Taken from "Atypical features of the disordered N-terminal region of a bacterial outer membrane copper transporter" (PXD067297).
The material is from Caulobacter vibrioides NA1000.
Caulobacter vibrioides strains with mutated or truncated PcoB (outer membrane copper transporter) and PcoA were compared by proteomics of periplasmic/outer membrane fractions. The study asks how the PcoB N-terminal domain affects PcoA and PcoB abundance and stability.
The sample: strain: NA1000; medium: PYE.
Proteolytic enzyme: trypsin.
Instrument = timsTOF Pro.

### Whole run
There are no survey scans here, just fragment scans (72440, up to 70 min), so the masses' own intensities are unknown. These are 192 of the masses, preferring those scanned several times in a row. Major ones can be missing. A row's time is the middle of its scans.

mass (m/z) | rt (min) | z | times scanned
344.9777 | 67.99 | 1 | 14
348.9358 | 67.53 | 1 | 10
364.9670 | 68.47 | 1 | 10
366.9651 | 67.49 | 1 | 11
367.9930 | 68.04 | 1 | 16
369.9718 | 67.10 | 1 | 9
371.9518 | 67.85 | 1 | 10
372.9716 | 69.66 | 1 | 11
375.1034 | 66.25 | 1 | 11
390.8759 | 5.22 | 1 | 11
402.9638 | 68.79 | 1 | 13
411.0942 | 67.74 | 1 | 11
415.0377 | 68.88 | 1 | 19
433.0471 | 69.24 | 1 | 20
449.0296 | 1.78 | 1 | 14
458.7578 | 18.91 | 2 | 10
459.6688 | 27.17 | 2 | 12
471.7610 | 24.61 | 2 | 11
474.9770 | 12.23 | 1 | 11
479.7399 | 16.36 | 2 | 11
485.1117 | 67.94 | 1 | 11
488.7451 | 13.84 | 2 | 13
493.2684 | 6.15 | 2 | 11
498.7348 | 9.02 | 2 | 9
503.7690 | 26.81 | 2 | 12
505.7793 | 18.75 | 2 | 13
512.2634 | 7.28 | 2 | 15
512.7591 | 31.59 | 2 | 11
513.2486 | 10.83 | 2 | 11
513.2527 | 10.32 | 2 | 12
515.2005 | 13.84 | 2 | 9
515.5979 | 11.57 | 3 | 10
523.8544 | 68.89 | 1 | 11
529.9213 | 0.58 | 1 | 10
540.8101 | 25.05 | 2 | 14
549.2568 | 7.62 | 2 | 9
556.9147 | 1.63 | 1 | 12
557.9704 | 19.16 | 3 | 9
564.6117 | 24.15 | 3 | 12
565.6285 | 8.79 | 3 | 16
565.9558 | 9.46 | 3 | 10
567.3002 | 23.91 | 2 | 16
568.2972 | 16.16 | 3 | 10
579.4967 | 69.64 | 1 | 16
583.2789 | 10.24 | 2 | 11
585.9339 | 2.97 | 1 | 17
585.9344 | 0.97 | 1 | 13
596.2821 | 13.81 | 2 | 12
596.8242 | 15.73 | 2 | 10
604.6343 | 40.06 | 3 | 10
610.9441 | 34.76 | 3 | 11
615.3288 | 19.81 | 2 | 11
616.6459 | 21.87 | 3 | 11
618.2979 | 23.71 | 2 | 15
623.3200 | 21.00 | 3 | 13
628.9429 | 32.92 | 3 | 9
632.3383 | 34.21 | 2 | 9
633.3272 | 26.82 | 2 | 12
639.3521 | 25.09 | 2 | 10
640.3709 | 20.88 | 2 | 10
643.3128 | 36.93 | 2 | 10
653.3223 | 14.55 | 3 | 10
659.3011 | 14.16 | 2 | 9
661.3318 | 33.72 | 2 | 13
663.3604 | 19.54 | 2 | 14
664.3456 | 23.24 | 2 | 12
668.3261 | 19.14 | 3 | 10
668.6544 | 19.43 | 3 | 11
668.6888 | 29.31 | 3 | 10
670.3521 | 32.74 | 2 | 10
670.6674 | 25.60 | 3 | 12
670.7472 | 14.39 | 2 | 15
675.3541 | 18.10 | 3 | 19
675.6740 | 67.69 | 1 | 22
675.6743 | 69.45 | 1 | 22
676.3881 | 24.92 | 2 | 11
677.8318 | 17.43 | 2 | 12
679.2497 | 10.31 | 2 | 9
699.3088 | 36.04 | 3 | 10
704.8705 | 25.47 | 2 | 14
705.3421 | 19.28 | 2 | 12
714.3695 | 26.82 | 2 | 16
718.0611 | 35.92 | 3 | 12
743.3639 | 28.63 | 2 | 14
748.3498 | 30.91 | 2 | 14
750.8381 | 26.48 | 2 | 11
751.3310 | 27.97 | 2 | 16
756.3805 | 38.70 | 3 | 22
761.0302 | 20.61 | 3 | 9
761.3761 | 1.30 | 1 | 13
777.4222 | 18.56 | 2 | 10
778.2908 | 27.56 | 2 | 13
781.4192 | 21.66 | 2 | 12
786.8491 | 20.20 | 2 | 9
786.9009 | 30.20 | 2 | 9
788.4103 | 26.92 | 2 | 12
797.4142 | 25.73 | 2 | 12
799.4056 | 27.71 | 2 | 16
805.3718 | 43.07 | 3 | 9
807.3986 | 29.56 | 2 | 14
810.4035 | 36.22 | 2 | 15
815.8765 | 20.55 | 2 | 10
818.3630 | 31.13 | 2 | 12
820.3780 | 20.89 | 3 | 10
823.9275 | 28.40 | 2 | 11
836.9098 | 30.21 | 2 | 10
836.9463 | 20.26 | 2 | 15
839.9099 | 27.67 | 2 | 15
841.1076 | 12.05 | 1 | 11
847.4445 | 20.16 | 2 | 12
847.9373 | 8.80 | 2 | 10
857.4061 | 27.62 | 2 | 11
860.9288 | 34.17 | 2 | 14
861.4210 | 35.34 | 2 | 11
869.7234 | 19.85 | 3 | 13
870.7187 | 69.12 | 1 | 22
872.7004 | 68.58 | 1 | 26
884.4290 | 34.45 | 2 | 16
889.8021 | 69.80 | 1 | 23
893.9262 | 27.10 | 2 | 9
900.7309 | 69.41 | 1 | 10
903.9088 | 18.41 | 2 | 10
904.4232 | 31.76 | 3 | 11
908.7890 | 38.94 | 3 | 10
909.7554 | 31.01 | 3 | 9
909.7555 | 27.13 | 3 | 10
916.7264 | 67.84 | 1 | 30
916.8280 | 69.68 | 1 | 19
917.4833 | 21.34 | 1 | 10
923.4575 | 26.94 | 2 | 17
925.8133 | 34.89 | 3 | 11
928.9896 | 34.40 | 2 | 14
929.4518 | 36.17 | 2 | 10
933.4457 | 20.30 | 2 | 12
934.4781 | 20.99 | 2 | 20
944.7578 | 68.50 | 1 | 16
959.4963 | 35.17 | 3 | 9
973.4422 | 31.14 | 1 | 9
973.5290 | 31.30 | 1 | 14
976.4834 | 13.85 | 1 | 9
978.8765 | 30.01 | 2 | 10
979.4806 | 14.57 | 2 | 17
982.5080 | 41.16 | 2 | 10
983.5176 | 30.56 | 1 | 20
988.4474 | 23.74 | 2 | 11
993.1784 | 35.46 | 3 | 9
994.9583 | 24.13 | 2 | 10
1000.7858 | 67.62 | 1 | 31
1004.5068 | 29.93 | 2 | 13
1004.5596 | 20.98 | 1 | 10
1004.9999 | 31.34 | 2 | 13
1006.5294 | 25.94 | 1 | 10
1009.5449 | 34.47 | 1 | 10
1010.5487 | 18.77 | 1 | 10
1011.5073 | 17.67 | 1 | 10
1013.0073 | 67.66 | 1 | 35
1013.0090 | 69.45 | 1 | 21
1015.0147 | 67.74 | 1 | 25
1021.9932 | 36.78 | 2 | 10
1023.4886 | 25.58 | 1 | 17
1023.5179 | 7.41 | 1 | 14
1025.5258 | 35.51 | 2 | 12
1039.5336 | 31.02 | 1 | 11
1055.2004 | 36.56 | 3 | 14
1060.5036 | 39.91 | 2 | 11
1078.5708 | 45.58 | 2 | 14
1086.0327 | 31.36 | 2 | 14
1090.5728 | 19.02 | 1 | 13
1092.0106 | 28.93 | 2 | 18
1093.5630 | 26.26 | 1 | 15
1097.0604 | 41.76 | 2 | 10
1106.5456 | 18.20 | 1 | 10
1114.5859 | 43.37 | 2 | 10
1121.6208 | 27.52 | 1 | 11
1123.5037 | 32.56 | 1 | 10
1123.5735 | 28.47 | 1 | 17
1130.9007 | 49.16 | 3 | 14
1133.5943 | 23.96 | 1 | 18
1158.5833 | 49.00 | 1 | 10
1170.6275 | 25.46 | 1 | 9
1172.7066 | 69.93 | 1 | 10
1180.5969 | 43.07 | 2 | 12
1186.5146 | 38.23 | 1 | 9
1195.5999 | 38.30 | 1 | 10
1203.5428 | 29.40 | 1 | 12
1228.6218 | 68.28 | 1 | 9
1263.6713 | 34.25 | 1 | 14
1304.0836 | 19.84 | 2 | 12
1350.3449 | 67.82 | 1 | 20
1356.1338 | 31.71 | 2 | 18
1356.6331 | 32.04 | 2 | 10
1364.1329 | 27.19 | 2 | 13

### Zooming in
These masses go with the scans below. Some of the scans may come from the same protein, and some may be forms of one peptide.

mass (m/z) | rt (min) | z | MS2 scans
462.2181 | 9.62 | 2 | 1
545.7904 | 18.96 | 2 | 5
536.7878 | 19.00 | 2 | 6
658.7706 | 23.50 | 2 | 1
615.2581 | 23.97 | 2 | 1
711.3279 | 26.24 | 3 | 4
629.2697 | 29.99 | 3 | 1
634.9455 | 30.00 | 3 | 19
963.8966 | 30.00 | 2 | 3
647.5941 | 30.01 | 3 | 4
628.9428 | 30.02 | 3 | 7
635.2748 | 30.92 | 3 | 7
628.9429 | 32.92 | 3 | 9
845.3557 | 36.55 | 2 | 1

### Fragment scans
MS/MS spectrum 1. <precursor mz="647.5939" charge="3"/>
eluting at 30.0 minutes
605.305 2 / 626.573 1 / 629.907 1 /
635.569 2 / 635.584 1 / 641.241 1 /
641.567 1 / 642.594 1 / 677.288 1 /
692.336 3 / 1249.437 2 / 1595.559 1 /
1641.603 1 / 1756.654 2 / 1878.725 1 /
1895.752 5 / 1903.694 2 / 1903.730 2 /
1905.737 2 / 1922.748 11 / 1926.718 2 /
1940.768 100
Peptide: GKNDFDGFNTDSPEFGR with a calcium ion in place of two protons (+37.947 Da); the site is not settled (tentative)
Interpreted peaks:
prec	1940.768
y6	692.336
y5	605.305
b11	1249.437
y14	1641.603
b6	677.288

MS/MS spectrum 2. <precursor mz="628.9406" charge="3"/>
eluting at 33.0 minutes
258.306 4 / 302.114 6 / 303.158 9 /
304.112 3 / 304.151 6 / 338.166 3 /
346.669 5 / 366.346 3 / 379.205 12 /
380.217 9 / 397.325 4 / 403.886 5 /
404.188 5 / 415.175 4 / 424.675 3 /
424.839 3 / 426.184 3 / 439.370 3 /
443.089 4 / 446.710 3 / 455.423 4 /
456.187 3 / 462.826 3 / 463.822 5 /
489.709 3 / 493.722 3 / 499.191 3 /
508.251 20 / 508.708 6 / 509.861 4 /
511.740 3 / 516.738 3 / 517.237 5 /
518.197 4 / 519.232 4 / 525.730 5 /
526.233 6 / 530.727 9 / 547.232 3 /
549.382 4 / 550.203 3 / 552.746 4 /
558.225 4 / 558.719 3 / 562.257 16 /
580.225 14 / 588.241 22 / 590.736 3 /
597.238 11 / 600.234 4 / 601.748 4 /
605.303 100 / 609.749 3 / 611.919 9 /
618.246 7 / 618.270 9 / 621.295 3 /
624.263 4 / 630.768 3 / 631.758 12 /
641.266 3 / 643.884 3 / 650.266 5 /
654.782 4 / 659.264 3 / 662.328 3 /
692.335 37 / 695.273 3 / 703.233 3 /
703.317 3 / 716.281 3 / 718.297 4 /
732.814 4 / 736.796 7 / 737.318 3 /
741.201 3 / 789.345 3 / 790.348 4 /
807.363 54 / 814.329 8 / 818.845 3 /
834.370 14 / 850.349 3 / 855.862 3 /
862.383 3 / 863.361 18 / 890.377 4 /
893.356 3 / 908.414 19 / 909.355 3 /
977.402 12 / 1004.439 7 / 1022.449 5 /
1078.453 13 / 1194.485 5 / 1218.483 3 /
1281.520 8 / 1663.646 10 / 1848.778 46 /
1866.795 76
Peptide: GKNDFD[Dehydrated]GFNTDSPEFGR (leaning) or GKND[Dehydrated]FDGFNTDSPEFGR (doubtful)
Interpreted peaks (first sequence):
y5	605.303
y7	807.363
y6	692.335
b11-H2O++	588.241
y4	508.251
y8	908.414
b8	863.361
b5	562.257
b10	1078.453
b9	977.402
y3	379.205
b12-H2O++	631.758
b11++	597.238
y5++	303.158
b10-H2O++	530.727
y9-H2O	1004.439
int. FD[Dehydrated]G	302.114
y7++	404.188
y6++	346.669
y9	1022.449
y7-NH3	790.348
y7-H2O	789.345
int. TDS	304.112
y9++	511.740
b16++	855.862
y15++	850.349
b15-NH3++	818.845
b6-H2O	641.266

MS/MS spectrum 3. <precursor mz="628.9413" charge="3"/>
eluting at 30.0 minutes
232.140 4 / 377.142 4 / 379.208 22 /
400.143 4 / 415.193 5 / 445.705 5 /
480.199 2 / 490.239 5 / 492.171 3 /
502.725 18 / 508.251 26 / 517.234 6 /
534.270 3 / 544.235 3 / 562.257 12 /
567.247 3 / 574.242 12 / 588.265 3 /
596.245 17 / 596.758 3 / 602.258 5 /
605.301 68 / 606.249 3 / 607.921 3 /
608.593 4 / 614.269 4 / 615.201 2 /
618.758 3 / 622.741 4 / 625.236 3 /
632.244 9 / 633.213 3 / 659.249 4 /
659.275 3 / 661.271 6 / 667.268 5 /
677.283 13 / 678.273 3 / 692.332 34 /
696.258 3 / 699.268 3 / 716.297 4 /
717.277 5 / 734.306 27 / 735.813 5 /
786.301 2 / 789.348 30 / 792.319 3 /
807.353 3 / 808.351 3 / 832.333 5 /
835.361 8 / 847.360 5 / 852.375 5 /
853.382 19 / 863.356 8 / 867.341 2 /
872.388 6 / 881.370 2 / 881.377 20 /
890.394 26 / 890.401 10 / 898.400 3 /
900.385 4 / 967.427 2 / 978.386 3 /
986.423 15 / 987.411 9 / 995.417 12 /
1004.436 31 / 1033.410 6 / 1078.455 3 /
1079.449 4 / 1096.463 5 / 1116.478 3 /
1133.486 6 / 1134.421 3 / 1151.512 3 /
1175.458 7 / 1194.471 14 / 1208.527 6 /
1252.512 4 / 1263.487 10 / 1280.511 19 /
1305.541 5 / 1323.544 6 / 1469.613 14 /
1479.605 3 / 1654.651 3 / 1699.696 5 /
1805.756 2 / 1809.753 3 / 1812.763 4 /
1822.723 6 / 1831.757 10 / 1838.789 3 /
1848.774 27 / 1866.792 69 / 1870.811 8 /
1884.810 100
Peptide: GKNDFDGFNTD[Dehydrated]SPEFGR (fairly confident)
Interpreted peaks:
prec	1884.810
y5	605.301
y6	692.332
y9	1004.436
y7	789.348
b7	734.306
y4	508.251
y3	379.208
b8	881.377
b12	1280.511
a8	853.382
y9++	502.725
y11-NH3++	596.245
y9-H2O	986.423
b6	677.283
b9	995.417
b5	562.257
b12-NH3	1263.487
y8	890.401
y9-NH3	987.411
b12-NH3++	632.244
b8-H2O	863.356
b11-H2O	1175.458
y8-H2O	872.388
y11	1208.527
y12	1323.544
y10-H2O	1133.486
b10	1096.463
b4	415.193
y15	1699.696
b7-NH3	717.277
y4-H2O	490.239
y8++	445.705
y12-H2O	1305.541
y13++	735.813
int. NDF	377.142
a12	1252.512
b10-NH3	1079.449
b7-H2O	716.297
y2	232.140
int. NTD[Dehydrated]S	400.143
int. NDFD	492.171
b10-H2O	1078.455
b6-H2O	659.275
b9-NH3	978.386
y16-H2O	1809.753
y5-NH3	588.265
y10-H2O++	567.247
y10	1151.512
a9	967.427

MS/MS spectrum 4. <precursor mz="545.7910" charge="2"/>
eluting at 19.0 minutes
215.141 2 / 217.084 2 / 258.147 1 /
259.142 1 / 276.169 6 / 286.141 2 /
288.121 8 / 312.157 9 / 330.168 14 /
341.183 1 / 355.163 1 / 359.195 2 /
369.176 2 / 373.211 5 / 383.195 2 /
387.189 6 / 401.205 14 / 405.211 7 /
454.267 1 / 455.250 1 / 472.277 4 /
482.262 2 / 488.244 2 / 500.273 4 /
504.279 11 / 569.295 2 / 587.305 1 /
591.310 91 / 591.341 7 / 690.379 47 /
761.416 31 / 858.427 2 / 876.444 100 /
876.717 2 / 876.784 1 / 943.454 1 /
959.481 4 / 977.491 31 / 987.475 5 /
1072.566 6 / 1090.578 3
Peptide: LTDAVSVETR (confident)
Interpreted peaks:
y8	876.444
y5	591.310
y6	690.379
y7	761.416
y9	977.491
b4	401.205
b3	330.168
y4	504.279
b3-H2O	312.157
int. TDA	288.121
y3	405.211
y2	276.169
int. TDAV	387.189
a4	373.211
a5	472.277
b5	500.273
y9-H2O	959.481
prec	1090.578
y8-H2O	858.427
int. TD	217.084
b5-H2O	482.262
int. DAV	286.141
b4-H2O	383.195
b2	215.141
b6-H2O	569.295
b6	587.305
y2-NH3	259.142
int. AVS	258.147

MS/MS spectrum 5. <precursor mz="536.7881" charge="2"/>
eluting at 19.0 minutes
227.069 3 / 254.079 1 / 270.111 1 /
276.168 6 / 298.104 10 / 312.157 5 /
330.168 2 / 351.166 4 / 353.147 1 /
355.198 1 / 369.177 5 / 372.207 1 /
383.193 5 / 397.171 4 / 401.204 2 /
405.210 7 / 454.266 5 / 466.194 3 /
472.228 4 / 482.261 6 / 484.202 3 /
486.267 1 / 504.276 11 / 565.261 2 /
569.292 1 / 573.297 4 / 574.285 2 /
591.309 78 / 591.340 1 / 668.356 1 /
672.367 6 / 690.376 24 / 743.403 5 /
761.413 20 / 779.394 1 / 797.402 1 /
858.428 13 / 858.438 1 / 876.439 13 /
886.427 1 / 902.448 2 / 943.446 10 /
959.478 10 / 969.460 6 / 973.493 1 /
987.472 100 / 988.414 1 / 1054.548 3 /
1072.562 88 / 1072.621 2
Relative to scan 4, the neutral mass is about 18.01 Da lighter. The peaks in common include scan 4's y2, y3, y4, y5, y6, y7 and y8. Shifted by that mass: scan 4's b3 to 312.157, b4 to 383.193, b5 to 482.261, b6 to 569.292, y9 to 959.478.
Peptide: LT[Dehydrated]DAVSVETR (leaning) or LTD[Dehydrated]AVSVETR (doubtful)
Interpreted peaks (first sequence):
prec	1072.562
y5	591.309
y6	690.376
y7	761.413
y8-H2O	858.428
y8	876.439
y4	504.276
y9	959.478
y3	405.210
b5	482.261
y2	276.168
y6-H2O	672.367
a5	454.266
b4	383.193
y7-H2O	743.403
int. T[Dehydrated]DAV	369.177
b3	312.157
y5-H2O	573.297
y5-NH3	574.285
int. VET	330.168
b8	797.402
b6	569.292
a4	355.198
b7	668.356
y4-H2O	486.267
b8-H2O	779.394
y7-H2O++	372.207

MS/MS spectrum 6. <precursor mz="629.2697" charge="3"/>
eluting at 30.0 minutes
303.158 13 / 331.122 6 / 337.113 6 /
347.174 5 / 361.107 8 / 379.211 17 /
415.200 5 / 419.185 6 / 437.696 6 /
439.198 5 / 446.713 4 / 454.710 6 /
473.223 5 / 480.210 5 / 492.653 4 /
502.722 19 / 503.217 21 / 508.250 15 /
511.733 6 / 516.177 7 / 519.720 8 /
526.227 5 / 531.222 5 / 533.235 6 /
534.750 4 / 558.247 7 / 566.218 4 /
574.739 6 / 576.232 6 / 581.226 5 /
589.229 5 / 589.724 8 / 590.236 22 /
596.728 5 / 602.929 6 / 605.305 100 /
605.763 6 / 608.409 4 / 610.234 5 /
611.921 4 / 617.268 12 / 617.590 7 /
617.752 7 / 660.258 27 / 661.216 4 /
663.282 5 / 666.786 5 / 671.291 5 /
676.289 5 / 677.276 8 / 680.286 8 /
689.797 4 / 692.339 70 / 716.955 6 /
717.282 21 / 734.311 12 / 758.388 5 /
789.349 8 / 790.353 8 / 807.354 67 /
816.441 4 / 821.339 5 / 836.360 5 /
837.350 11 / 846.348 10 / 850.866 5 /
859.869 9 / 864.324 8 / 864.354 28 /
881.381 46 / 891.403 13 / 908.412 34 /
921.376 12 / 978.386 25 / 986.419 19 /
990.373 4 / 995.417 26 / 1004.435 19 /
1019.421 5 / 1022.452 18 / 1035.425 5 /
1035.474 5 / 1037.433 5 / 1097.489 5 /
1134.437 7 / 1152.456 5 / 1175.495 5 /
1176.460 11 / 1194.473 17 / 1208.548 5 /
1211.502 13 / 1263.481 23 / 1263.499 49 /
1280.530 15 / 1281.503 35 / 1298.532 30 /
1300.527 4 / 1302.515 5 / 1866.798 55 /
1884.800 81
Peptide: none found

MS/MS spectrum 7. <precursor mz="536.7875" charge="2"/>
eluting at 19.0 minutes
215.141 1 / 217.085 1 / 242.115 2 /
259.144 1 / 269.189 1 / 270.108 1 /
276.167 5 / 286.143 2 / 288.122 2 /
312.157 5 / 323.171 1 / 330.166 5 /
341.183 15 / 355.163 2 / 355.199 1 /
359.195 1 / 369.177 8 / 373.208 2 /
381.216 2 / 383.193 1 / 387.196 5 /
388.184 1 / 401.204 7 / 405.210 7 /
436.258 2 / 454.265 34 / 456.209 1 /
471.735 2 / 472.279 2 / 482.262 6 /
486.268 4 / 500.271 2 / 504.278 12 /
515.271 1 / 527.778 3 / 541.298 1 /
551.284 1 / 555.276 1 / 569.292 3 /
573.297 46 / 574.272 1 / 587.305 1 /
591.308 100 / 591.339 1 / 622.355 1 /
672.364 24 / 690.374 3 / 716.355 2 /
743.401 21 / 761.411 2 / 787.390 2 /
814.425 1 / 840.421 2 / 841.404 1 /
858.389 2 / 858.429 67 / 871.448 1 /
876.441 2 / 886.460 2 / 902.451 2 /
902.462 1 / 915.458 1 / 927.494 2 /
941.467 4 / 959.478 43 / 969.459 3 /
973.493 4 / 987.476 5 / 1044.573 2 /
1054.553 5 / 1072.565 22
Against scan 4, this peptide measures about 18.01 Da lighter. The peaks in common include scan 4's b2, b3, b4, b5, y2, y3 and y4. Moved by the same mass: scan 4's b6 to 569.292, y5 to 573.297, y6 to 672.364, y7 to 743.401, y8 to 858.429.
Peptide: LTDAVS[Dehydrated]VETR (fairly confident)
Interpreted peaks:
y8	858.429
y5	573.297
y9	959.478
y6	672.364
prec	1072.565
y7	743.401
y4	504.278
y3	405.210
b4	401.204
b5-H2O	482.262
y3-H2O	387.196
b3-H2O	312.157
b3	330.166
y2	276.167
y4-H2O	486.268
y9-H2O	941.467
prec-H2O++	527.778
b6	569.292
a4	373.208
b5	500.271
a5	472.279
y9-NH3++	471.735
y8-H2O	840.421
int. DAVS[Dehydrated]	355.163
a6	541.298
b6-H2O	551.284
b4-H2O	383.193
y3-NH3	388.184
y8-NH3	841.404
b2	215.141
y2-NH3	259.144

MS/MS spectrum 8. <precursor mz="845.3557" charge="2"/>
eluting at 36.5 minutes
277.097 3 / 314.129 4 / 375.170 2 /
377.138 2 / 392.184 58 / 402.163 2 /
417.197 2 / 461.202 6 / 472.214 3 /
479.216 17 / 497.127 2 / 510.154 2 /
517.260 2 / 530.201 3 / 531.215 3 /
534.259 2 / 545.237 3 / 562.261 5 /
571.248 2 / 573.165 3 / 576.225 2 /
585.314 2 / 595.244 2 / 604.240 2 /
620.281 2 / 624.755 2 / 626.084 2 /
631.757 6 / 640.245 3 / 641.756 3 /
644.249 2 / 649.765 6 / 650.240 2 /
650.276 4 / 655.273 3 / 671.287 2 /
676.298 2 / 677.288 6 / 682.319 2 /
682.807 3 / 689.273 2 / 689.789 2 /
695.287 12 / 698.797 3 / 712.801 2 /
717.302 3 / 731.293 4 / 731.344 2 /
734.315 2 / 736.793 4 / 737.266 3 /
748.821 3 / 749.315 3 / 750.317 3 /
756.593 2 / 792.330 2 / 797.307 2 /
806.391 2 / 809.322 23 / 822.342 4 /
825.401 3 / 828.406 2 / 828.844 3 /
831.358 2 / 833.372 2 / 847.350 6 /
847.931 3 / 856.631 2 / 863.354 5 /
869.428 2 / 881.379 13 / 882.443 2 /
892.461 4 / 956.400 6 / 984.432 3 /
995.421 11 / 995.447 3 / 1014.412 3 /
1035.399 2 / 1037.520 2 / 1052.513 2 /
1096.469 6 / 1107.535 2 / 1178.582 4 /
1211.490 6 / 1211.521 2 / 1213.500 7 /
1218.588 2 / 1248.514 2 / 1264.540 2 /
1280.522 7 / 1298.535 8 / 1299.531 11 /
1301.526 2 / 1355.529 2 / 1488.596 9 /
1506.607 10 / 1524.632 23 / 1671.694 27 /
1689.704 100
Relative to scan 3, the neutral mass is about 195.11 Da lighter. Shared peaks include that scan's b5, b6, b7, b8, b9 and b10. Moved by the same mass: that scan's y8 to 695.287 (y6 here), y9 to 809.322 (y7 here), y10 to 956.400 (y8 here).
Peptide: GKNDFDGFNTDSPEF (confident)
Interpreted peaks:
prec	1689.704
y3	392.184
y7	809.322
b14	1524.632
y4	479.216
b8	881.379
y6	695.287
b12 isotope	1299.531
b9	995.421
b14-H2O	1506.607
b12	1298.535
b12-H2O	1280.522
b6	677.288
y4-H2O	461.202
y8	956.400
b12++	649.765
b10	1096.469
b11	1211.490
b5	562.261
b8-H2O	863.354
b5-NH3	545.237
b7	734.315
y5-H2O	576.225
b13-NH3++	689.789

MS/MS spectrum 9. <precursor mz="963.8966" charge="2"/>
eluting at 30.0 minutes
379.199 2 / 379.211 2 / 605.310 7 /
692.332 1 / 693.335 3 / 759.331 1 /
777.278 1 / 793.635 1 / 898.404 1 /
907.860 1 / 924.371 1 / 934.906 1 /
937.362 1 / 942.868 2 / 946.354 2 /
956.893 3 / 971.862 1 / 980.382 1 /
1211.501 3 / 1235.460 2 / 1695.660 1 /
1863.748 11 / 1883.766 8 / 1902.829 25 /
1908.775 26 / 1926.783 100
Peptide: GKNDFDGFNTDSPEFGR with an aluminium ion in place of three protons (+23.958 Da) (unlocalised) (tentative)
Interpreted peaks:
prec	1926.783
y5	605.310
y3	379.211
b11	1235.460
b15	1695.660

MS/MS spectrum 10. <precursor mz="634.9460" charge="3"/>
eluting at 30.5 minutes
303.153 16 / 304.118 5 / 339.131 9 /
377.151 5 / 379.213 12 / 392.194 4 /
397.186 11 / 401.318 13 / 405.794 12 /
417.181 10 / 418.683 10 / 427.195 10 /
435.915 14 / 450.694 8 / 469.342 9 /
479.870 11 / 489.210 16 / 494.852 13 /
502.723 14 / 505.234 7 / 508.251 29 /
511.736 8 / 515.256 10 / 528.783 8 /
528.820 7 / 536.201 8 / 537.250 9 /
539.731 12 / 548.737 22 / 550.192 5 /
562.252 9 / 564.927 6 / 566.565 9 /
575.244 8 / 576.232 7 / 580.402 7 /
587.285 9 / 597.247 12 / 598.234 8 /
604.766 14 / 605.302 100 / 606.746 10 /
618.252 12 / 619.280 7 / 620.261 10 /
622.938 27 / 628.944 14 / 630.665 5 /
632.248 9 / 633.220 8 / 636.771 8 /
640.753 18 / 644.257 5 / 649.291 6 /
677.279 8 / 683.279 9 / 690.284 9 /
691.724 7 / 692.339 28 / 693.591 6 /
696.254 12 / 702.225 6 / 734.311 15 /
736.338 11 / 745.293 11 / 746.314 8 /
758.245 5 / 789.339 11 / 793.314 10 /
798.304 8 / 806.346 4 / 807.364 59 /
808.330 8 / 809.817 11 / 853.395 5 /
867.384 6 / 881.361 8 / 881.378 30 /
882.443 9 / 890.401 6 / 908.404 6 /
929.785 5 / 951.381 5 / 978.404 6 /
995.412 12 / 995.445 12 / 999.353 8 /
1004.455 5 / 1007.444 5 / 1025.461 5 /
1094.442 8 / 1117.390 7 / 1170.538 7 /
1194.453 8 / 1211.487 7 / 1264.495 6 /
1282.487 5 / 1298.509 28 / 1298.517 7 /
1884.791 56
Against scan 3, the neutral mass is about 18.01 Da heavier. Shared peaks include scan 3's b6, b7, b8, b9, y3, y4, y5 and y6. Moved by the same mass, divided by the ion's charge: scan 3's b12 to 1298.517, y7 to 807.364, y8 to 908.404, y9++ to 511.736.
Peptide: GKNDFDGFNTDSPEFGR (confident)
Interpreted peaks:
y5	605.302
y7	807.364
b8	881.378
y4	508.251
y6	692.339
b10++	548.737
b12-H2O++	640.753
y5++	303.153
b9-H2O++	489.210
b7	734.311
y9-H2O++	502.723
y11-H2O++	604.766
prec-H2O+++	628.944
b10-H2O++	539.731
y3	379.213
b9	995.412
b11-H2O++	597.247
b4-H2O	397.186
y7-H2O	789.339
b5	562.252
y5-H2O	587.285
b6	677.279
b11-NH3	1194.453
y9++	511.736
b11	1211.487
b12	1298.517
y8-H2O	890.401
y8	908.404
a6	649.291
b9-NH3	978.404
y9-H2O	1004.455

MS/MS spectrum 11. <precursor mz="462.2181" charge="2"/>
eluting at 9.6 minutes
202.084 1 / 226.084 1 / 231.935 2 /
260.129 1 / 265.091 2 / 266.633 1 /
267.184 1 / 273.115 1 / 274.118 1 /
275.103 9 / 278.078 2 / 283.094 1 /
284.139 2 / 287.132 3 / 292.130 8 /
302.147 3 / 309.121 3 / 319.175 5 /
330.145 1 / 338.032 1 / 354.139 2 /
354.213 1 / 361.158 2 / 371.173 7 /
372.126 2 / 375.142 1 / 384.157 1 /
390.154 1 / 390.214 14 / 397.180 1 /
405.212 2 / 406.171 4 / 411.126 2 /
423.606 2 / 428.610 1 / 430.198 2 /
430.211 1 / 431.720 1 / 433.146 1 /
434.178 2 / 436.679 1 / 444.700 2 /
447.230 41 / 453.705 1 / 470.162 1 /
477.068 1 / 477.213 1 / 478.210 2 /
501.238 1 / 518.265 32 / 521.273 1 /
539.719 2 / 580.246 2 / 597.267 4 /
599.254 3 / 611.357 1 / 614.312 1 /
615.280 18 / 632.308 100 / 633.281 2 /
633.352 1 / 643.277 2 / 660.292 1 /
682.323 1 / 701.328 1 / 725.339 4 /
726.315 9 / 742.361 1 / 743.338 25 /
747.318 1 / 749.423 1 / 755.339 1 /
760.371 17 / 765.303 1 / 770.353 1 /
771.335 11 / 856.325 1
Peptide: YQNAGASGR (confident)
Interpreted peaks:
y7	632.308
y5	447.230
y6	518.265
y8-NH3	743.338
y7-NH3	615.280
y8	760.371
y4	390.214
b2-NH3	275.103
b2	292.130
y3	319.175
b3	406.171
y3-NH3	302.147
y5-NH3	430.198
y7-H2O	614.312
b2-H2O	274.118
prec-NH3++	453.705
y6-NH3	501.238
y8-H2O	742.361
b4	477.213

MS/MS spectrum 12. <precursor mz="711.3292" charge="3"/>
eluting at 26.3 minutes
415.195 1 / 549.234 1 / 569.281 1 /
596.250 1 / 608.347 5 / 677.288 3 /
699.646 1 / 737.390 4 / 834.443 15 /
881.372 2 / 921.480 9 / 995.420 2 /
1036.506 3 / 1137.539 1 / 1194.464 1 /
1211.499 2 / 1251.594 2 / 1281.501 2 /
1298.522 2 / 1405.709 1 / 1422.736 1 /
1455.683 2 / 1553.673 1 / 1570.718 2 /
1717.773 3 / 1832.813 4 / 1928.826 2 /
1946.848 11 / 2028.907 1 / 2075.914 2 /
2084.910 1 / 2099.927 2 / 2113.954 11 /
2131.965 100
Relative to scan 10, the neutral mass is about 229.15 Da heavier. Shared peaks include that scan's b6, b8, b9, b11 and b12. Shifted by that mass: that scan's y3 to 608.347 (y5 here), y4 to 737.390 (y6 here), y5 to 834.443 (y7 here), y6 to 921.480 (y8 here), y7 to 1036.506 (y9 here).
Peptide: GKNDFDGFNTDSPEFGRTK (confident)
Interpreted peaks:
prec	2131.965
y7	834.443
y17	1946.848
y8	921.480
y5	608.347
y16	1832.813
y6	737.390
b6	677.288
y9	1036.506
y15	1717.773
y14	1570.718
y11	1251.594
b12	1298.522
y13	1455.683
b11	1211.499
y17-H2O	1928.826
b12-NH3	1281.501
b8	881.372
b9	995.420
y10++	569.281
b4	415.195
b11-NH3	1194.464
y14-NH3	1553.673
y10	1137.539

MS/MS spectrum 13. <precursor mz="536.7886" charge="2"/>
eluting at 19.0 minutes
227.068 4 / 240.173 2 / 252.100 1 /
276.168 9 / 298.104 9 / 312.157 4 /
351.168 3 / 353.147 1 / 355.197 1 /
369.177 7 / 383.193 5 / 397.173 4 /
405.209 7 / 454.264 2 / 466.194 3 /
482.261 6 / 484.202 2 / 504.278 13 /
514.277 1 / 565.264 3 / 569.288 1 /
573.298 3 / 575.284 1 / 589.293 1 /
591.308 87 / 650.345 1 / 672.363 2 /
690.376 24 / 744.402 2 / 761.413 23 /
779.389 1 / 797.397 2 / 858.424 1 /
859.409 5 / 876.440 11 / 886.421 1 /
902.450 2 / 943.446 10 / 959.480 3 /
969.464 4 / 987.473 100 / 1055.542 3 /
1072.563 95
Same precursor as scan 7 and at about the same time. A modification may sit on another residue here, which would move the fragments between the two sites. The peaks in common include scan 7's b6, y2, y3, y4 and y9.
Peptide: LT[Dehydrated]DAVSVETR (fairly confident)
Interpreted peaks:
prec	1072.563
y5	591.308
y6	690.376
y7	761.413
y4	504.278
y8	876.440
y2	276.168
y3	405.209
int. T[Dehydrated]DAV	369.177
b5	482.261
b4	383.193
y8-NH3	859.409
b3	312.157
y9	959.480
y5-H2O	573.298
y6-H2O	672.363
a5	454.264
b8	797.397
a4	355.197
b6	569.288
b8-H2O	779.389
b7-H2O	650.345
y8-H2O	858.424

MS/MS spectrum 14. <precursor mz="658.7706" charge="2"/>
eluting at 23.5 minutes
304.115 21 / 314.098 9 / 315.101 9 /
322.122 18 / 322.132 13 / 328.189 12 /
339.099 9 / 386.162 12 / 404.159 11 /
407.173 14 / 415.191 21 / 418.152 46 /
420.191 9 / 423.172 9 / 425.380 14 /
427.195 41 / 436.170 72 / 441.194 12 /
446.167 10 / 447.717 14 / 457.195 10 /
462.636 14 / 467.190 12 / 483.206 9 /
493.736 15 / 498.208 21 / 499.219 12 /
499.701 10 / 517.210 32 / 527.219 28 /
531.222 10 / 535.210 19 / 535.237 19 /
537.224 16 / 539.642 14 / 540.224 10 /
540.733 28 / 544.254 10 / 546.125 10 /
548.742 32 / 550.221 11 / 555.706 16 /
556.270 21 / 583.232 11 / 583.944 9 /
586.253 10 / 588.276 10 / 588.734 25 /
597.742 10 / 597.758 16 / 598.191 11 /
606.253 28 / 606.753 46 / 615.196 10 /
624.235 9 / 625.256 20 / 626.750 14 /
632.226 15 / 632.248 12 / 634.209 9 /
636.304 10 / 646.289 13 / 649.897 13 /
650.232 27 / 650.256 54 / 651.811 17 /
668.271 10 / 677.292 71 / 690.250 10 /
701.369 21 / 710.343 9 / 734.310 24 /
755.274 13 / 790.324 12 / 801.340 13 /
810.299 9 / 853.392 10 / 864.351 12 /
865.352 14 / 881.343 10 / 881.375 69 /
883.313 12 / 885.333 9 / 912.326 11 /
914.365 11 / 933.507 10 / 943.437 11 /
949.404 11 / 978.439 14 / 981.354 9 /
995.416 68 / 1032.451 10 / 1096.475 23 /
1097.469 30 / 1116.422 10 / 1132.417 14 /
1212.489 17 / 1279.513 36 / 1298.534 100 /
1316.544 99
Against scan 8, this peptide measures about 373.17 Da lighter. Recurring here: that scan's b6, b7, b8, b9 and b10. Moved by the same mass: that scan's y6 to 322.122 (y3 here), y8 to 583.232 (y5 here).
Peptide: GKNDFDGFNTDS (confident)
Interpreted peaks:
prec	1316.544
y4	436.170
b6	677.292
b8	881.375
b9	995.416
prec-NH3++	650.256
y4-H2O	418.152
b10++	548.742
b10 isotope	1097.469
b11++	606.253
b7	734.310
b10	1096.475
y3-H2O	304.115
b9++	498.208
b4	415.191
y3	322.122
y7	755.274
b8++	441.194
int. FDGF	467.190
b8-NH3	864.351
y5	583.232
b11-NH3++	597.742
b10-NH3++	540.224
b5-H2O	544.254
y8-NH3	885.333

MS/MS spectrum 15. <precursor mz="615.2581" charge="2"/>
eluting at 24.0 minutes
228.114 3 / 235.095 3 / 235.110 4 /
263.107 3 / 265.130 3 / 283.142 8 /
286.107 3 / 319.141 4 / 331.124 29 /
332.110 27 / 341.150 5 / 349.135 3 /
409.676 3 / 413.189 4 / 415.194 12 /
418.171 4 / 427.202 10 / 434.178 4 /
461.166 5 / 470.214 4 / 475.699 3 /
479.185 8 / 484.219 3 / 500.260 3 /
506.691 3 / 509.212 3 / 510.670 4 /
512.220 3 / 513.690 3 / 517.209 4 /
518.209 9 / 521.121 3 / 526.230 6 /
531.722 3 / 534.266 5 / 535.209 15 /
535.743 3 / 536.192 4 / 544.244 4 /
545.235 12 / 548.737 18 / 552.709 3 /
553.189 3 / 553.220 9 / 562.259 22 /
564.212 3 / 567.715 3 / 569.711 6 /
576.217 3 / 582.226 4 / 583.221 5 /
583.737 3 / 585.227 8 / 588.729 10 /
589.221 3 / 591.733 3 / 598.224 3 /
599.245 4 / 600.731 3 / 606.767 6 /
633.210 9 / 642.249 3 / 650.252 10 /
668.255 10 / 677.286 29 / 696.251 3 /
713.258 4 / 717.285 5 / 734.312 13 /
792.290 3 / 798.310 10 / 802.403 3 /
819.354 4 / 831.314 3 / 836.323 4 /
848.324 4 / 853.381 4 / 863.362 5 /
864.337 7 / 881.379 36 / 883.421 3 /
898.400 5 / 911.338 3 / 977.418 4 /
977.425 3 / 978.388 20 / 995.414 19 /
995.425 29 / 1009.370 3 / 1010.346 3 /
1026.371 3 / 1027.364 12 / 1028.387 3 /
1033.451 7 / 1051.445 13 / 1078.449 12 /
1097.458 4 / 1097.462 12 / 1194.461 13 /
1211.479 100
Relative to scan 14, the neutral mass is about 87.02 Da lighter. Shared peaks include that scan's b4, b6, b7, b8, b9 and b10++. Shifted by that mass: scan 14's y3 to 235.095 (y2 here), y4 to 349.135 (y3 here), y7 to 668.255 (y6 here).
Peptide: GKNDFDGFNTD (confident)
Interpreted peaks:
b8	881.379
y3-H2O	331.124
b9	995.425
b6	677.286
y3-NH3	332.110
b5	562.259
b9-NH3	978.388
b10++	548.737
y5-H2O	535.209
b7	734.312
b5-NH3	545.235
b10-H2O	1078.449
y9-NH3	1027.364
b4	415.194
y6	668.255
y6-H2O	650.252
y7-NH3	798.310
y5	553.220
y4-NH3	479.185
b3-NH3	283.142
b8-NH3	864.337
b7-NH3	717.285
a5	534.266
b8-H2O	863.362
b9-H2O	977.418
a8	853.381
y5-NH3	536.192
int. GFN	319.141
b5-H2O	544.244
y3	349.135
y9-H2O	1026.371
y2	235.095

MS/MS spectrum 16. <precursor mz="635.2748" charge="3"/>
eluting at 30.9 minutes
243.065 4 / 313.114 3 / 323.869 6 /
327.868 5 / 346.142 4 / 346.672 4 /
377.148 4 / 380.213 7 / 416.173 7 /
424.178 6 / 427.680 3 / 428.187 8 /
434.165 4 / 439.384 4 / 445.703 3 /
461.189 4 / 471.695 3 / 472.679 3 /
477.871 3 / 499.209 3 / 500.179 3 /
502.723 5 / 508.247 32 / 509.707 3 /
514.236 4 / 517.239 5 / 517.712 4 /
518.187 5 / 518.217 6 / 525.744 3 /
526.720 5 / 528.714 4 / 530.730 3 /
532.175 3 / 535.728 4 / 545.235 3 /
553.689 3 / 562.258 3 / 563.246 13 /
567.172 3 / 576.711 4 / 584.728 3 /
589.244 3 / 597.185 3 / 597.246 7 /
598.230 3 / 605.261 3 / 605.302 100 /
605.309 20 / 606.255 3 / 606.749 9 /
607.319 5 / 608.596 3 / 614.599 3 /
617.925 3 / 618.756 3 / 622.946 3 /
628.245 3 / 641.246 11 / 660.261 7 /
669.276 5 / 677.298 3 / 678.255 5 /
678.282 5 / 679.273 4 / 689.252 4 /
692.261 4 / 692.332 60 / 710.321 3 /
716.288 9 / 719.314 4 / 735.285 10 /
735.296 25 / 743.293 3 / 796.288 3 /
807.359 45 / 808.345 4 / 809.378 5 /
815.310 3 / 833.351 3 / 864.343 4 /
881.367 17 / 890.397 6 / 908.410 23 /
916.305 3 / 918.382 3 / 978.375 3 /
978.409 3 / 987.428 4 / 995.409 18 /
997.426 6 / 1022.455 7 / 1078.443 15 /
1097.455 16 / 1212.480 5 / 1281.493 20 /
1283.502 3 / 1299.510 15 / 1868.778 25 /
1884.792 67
Compared with scan 10, this peptide measures about 0.99 Da heavier. Shared peaks include that scan's y4, y5, y6, y7 and y8. Shifted by that mass: scan 10's b5 to 563.246, b6 to 678.282, b7 to 735.296, b11 to 1212.480, b12 to 1299.510.
Peptide: GKN[Deamidated]DFDGFNTDSPEFGR (fairly confident)
Interpreted peaks:
y5	605.302
y6	692.332
y7	807.359
y4	508.247
b7	735.296
y8	908.410
b12-H2O	1281.493
b10	1097.455
b12	1299.510
b5	563.246
b12-H2O++	641.246
b11++	606.749
b4	416.173
b6-H2O	660.261
y9	1022.455
y8-H2O	890.397
b6	678.282
y9-H2O++	502.723
b11	1212.480
y6++	346.672
b8-H2O	864.343
int. DGFN	434.165
b5-H2O	545.235
b9-H2O	978.409
y8-H2O++	445.703
y11-NH3++	605.261
b11-NH3++	598.230

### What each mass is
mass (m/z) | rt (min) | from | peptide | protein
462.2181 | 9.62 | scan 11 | YQNAGASGR | Vitamin B12 receptor (A0A0H3C7I0)
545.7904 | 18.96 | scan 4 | LTDAVSVETR | Vitamin B12 receptor (A0A0H3C7I0)
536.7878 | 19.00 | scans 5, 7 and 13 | LT[Dehydrated]DAVSVETR | Vitamin B12 receptor (A0A0H3C7I0)
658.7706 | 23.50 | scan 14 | GKNDFDGFNTDS | Vitamin B12 receptor (A0A0H3C7I0)
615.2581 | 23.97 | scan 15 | GKNDFDGFNTD | Vitamin B12 receptor (A0A0H3C7I0)
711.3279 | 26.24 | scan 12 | GKNDFDGFNTDSPEFGRTK | Vitamin B12 receptor (A0A0H3C7I0)
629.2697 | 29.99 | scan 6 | no label | -
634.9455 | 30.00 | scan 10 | GKNDFDGFNTDSPEFGR | Vitamin B12 receptor (A0A0H3C7I0)
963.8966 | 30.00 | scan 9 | GKNDFDGFNTDSPEFGR with an aluminium ion in place of three protons (+23.958 Da); the site is not settled (only a guess) | Vitamin B12 receptor (A0A0H3C7I0), if the peptide is right
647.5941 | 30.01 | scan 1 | GKNDFDGFNTDSPEFGR with a calcium ion in place of two protons (+37.947 Da) (unlocalised) (only a guess) | Vitamin B12 receptor (A0A0H3C7I0), if the peptide is right
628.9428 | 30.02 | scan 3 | GKNDFDGFNTD[Dehydrated]SPEFGR | Vitamin B12 receptor (A0A0H3C7I0)
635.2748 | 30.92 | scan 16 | GKN[Deamidated]DFDGFNTDSPEFGR | Vitamin B12 receptor (A0A0H3C7I0)
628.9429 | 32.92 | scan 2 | GKNDFD[Dehydrated]GFNTDSPEFGR (site uncertain) | Vitamin B12 receptor (A0A0H3C7I0)
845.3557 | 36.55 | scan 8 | GKNDFDGFNTDSPEF | Vitamin B12 receptor (A0A0H3C7I0)

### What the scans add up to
- Scans 2, 3, 4, 5, 7, 8, 10, 11, 12, 13, 14, 15 and 16: 7 peptides of Vitamin B12 receptor (CCNA_01826, A0A0H3C7I0). These scans cover residues 228-236, 241-250 and 256-274 of its 650 residues. Scans 1 and 9 may belong here too.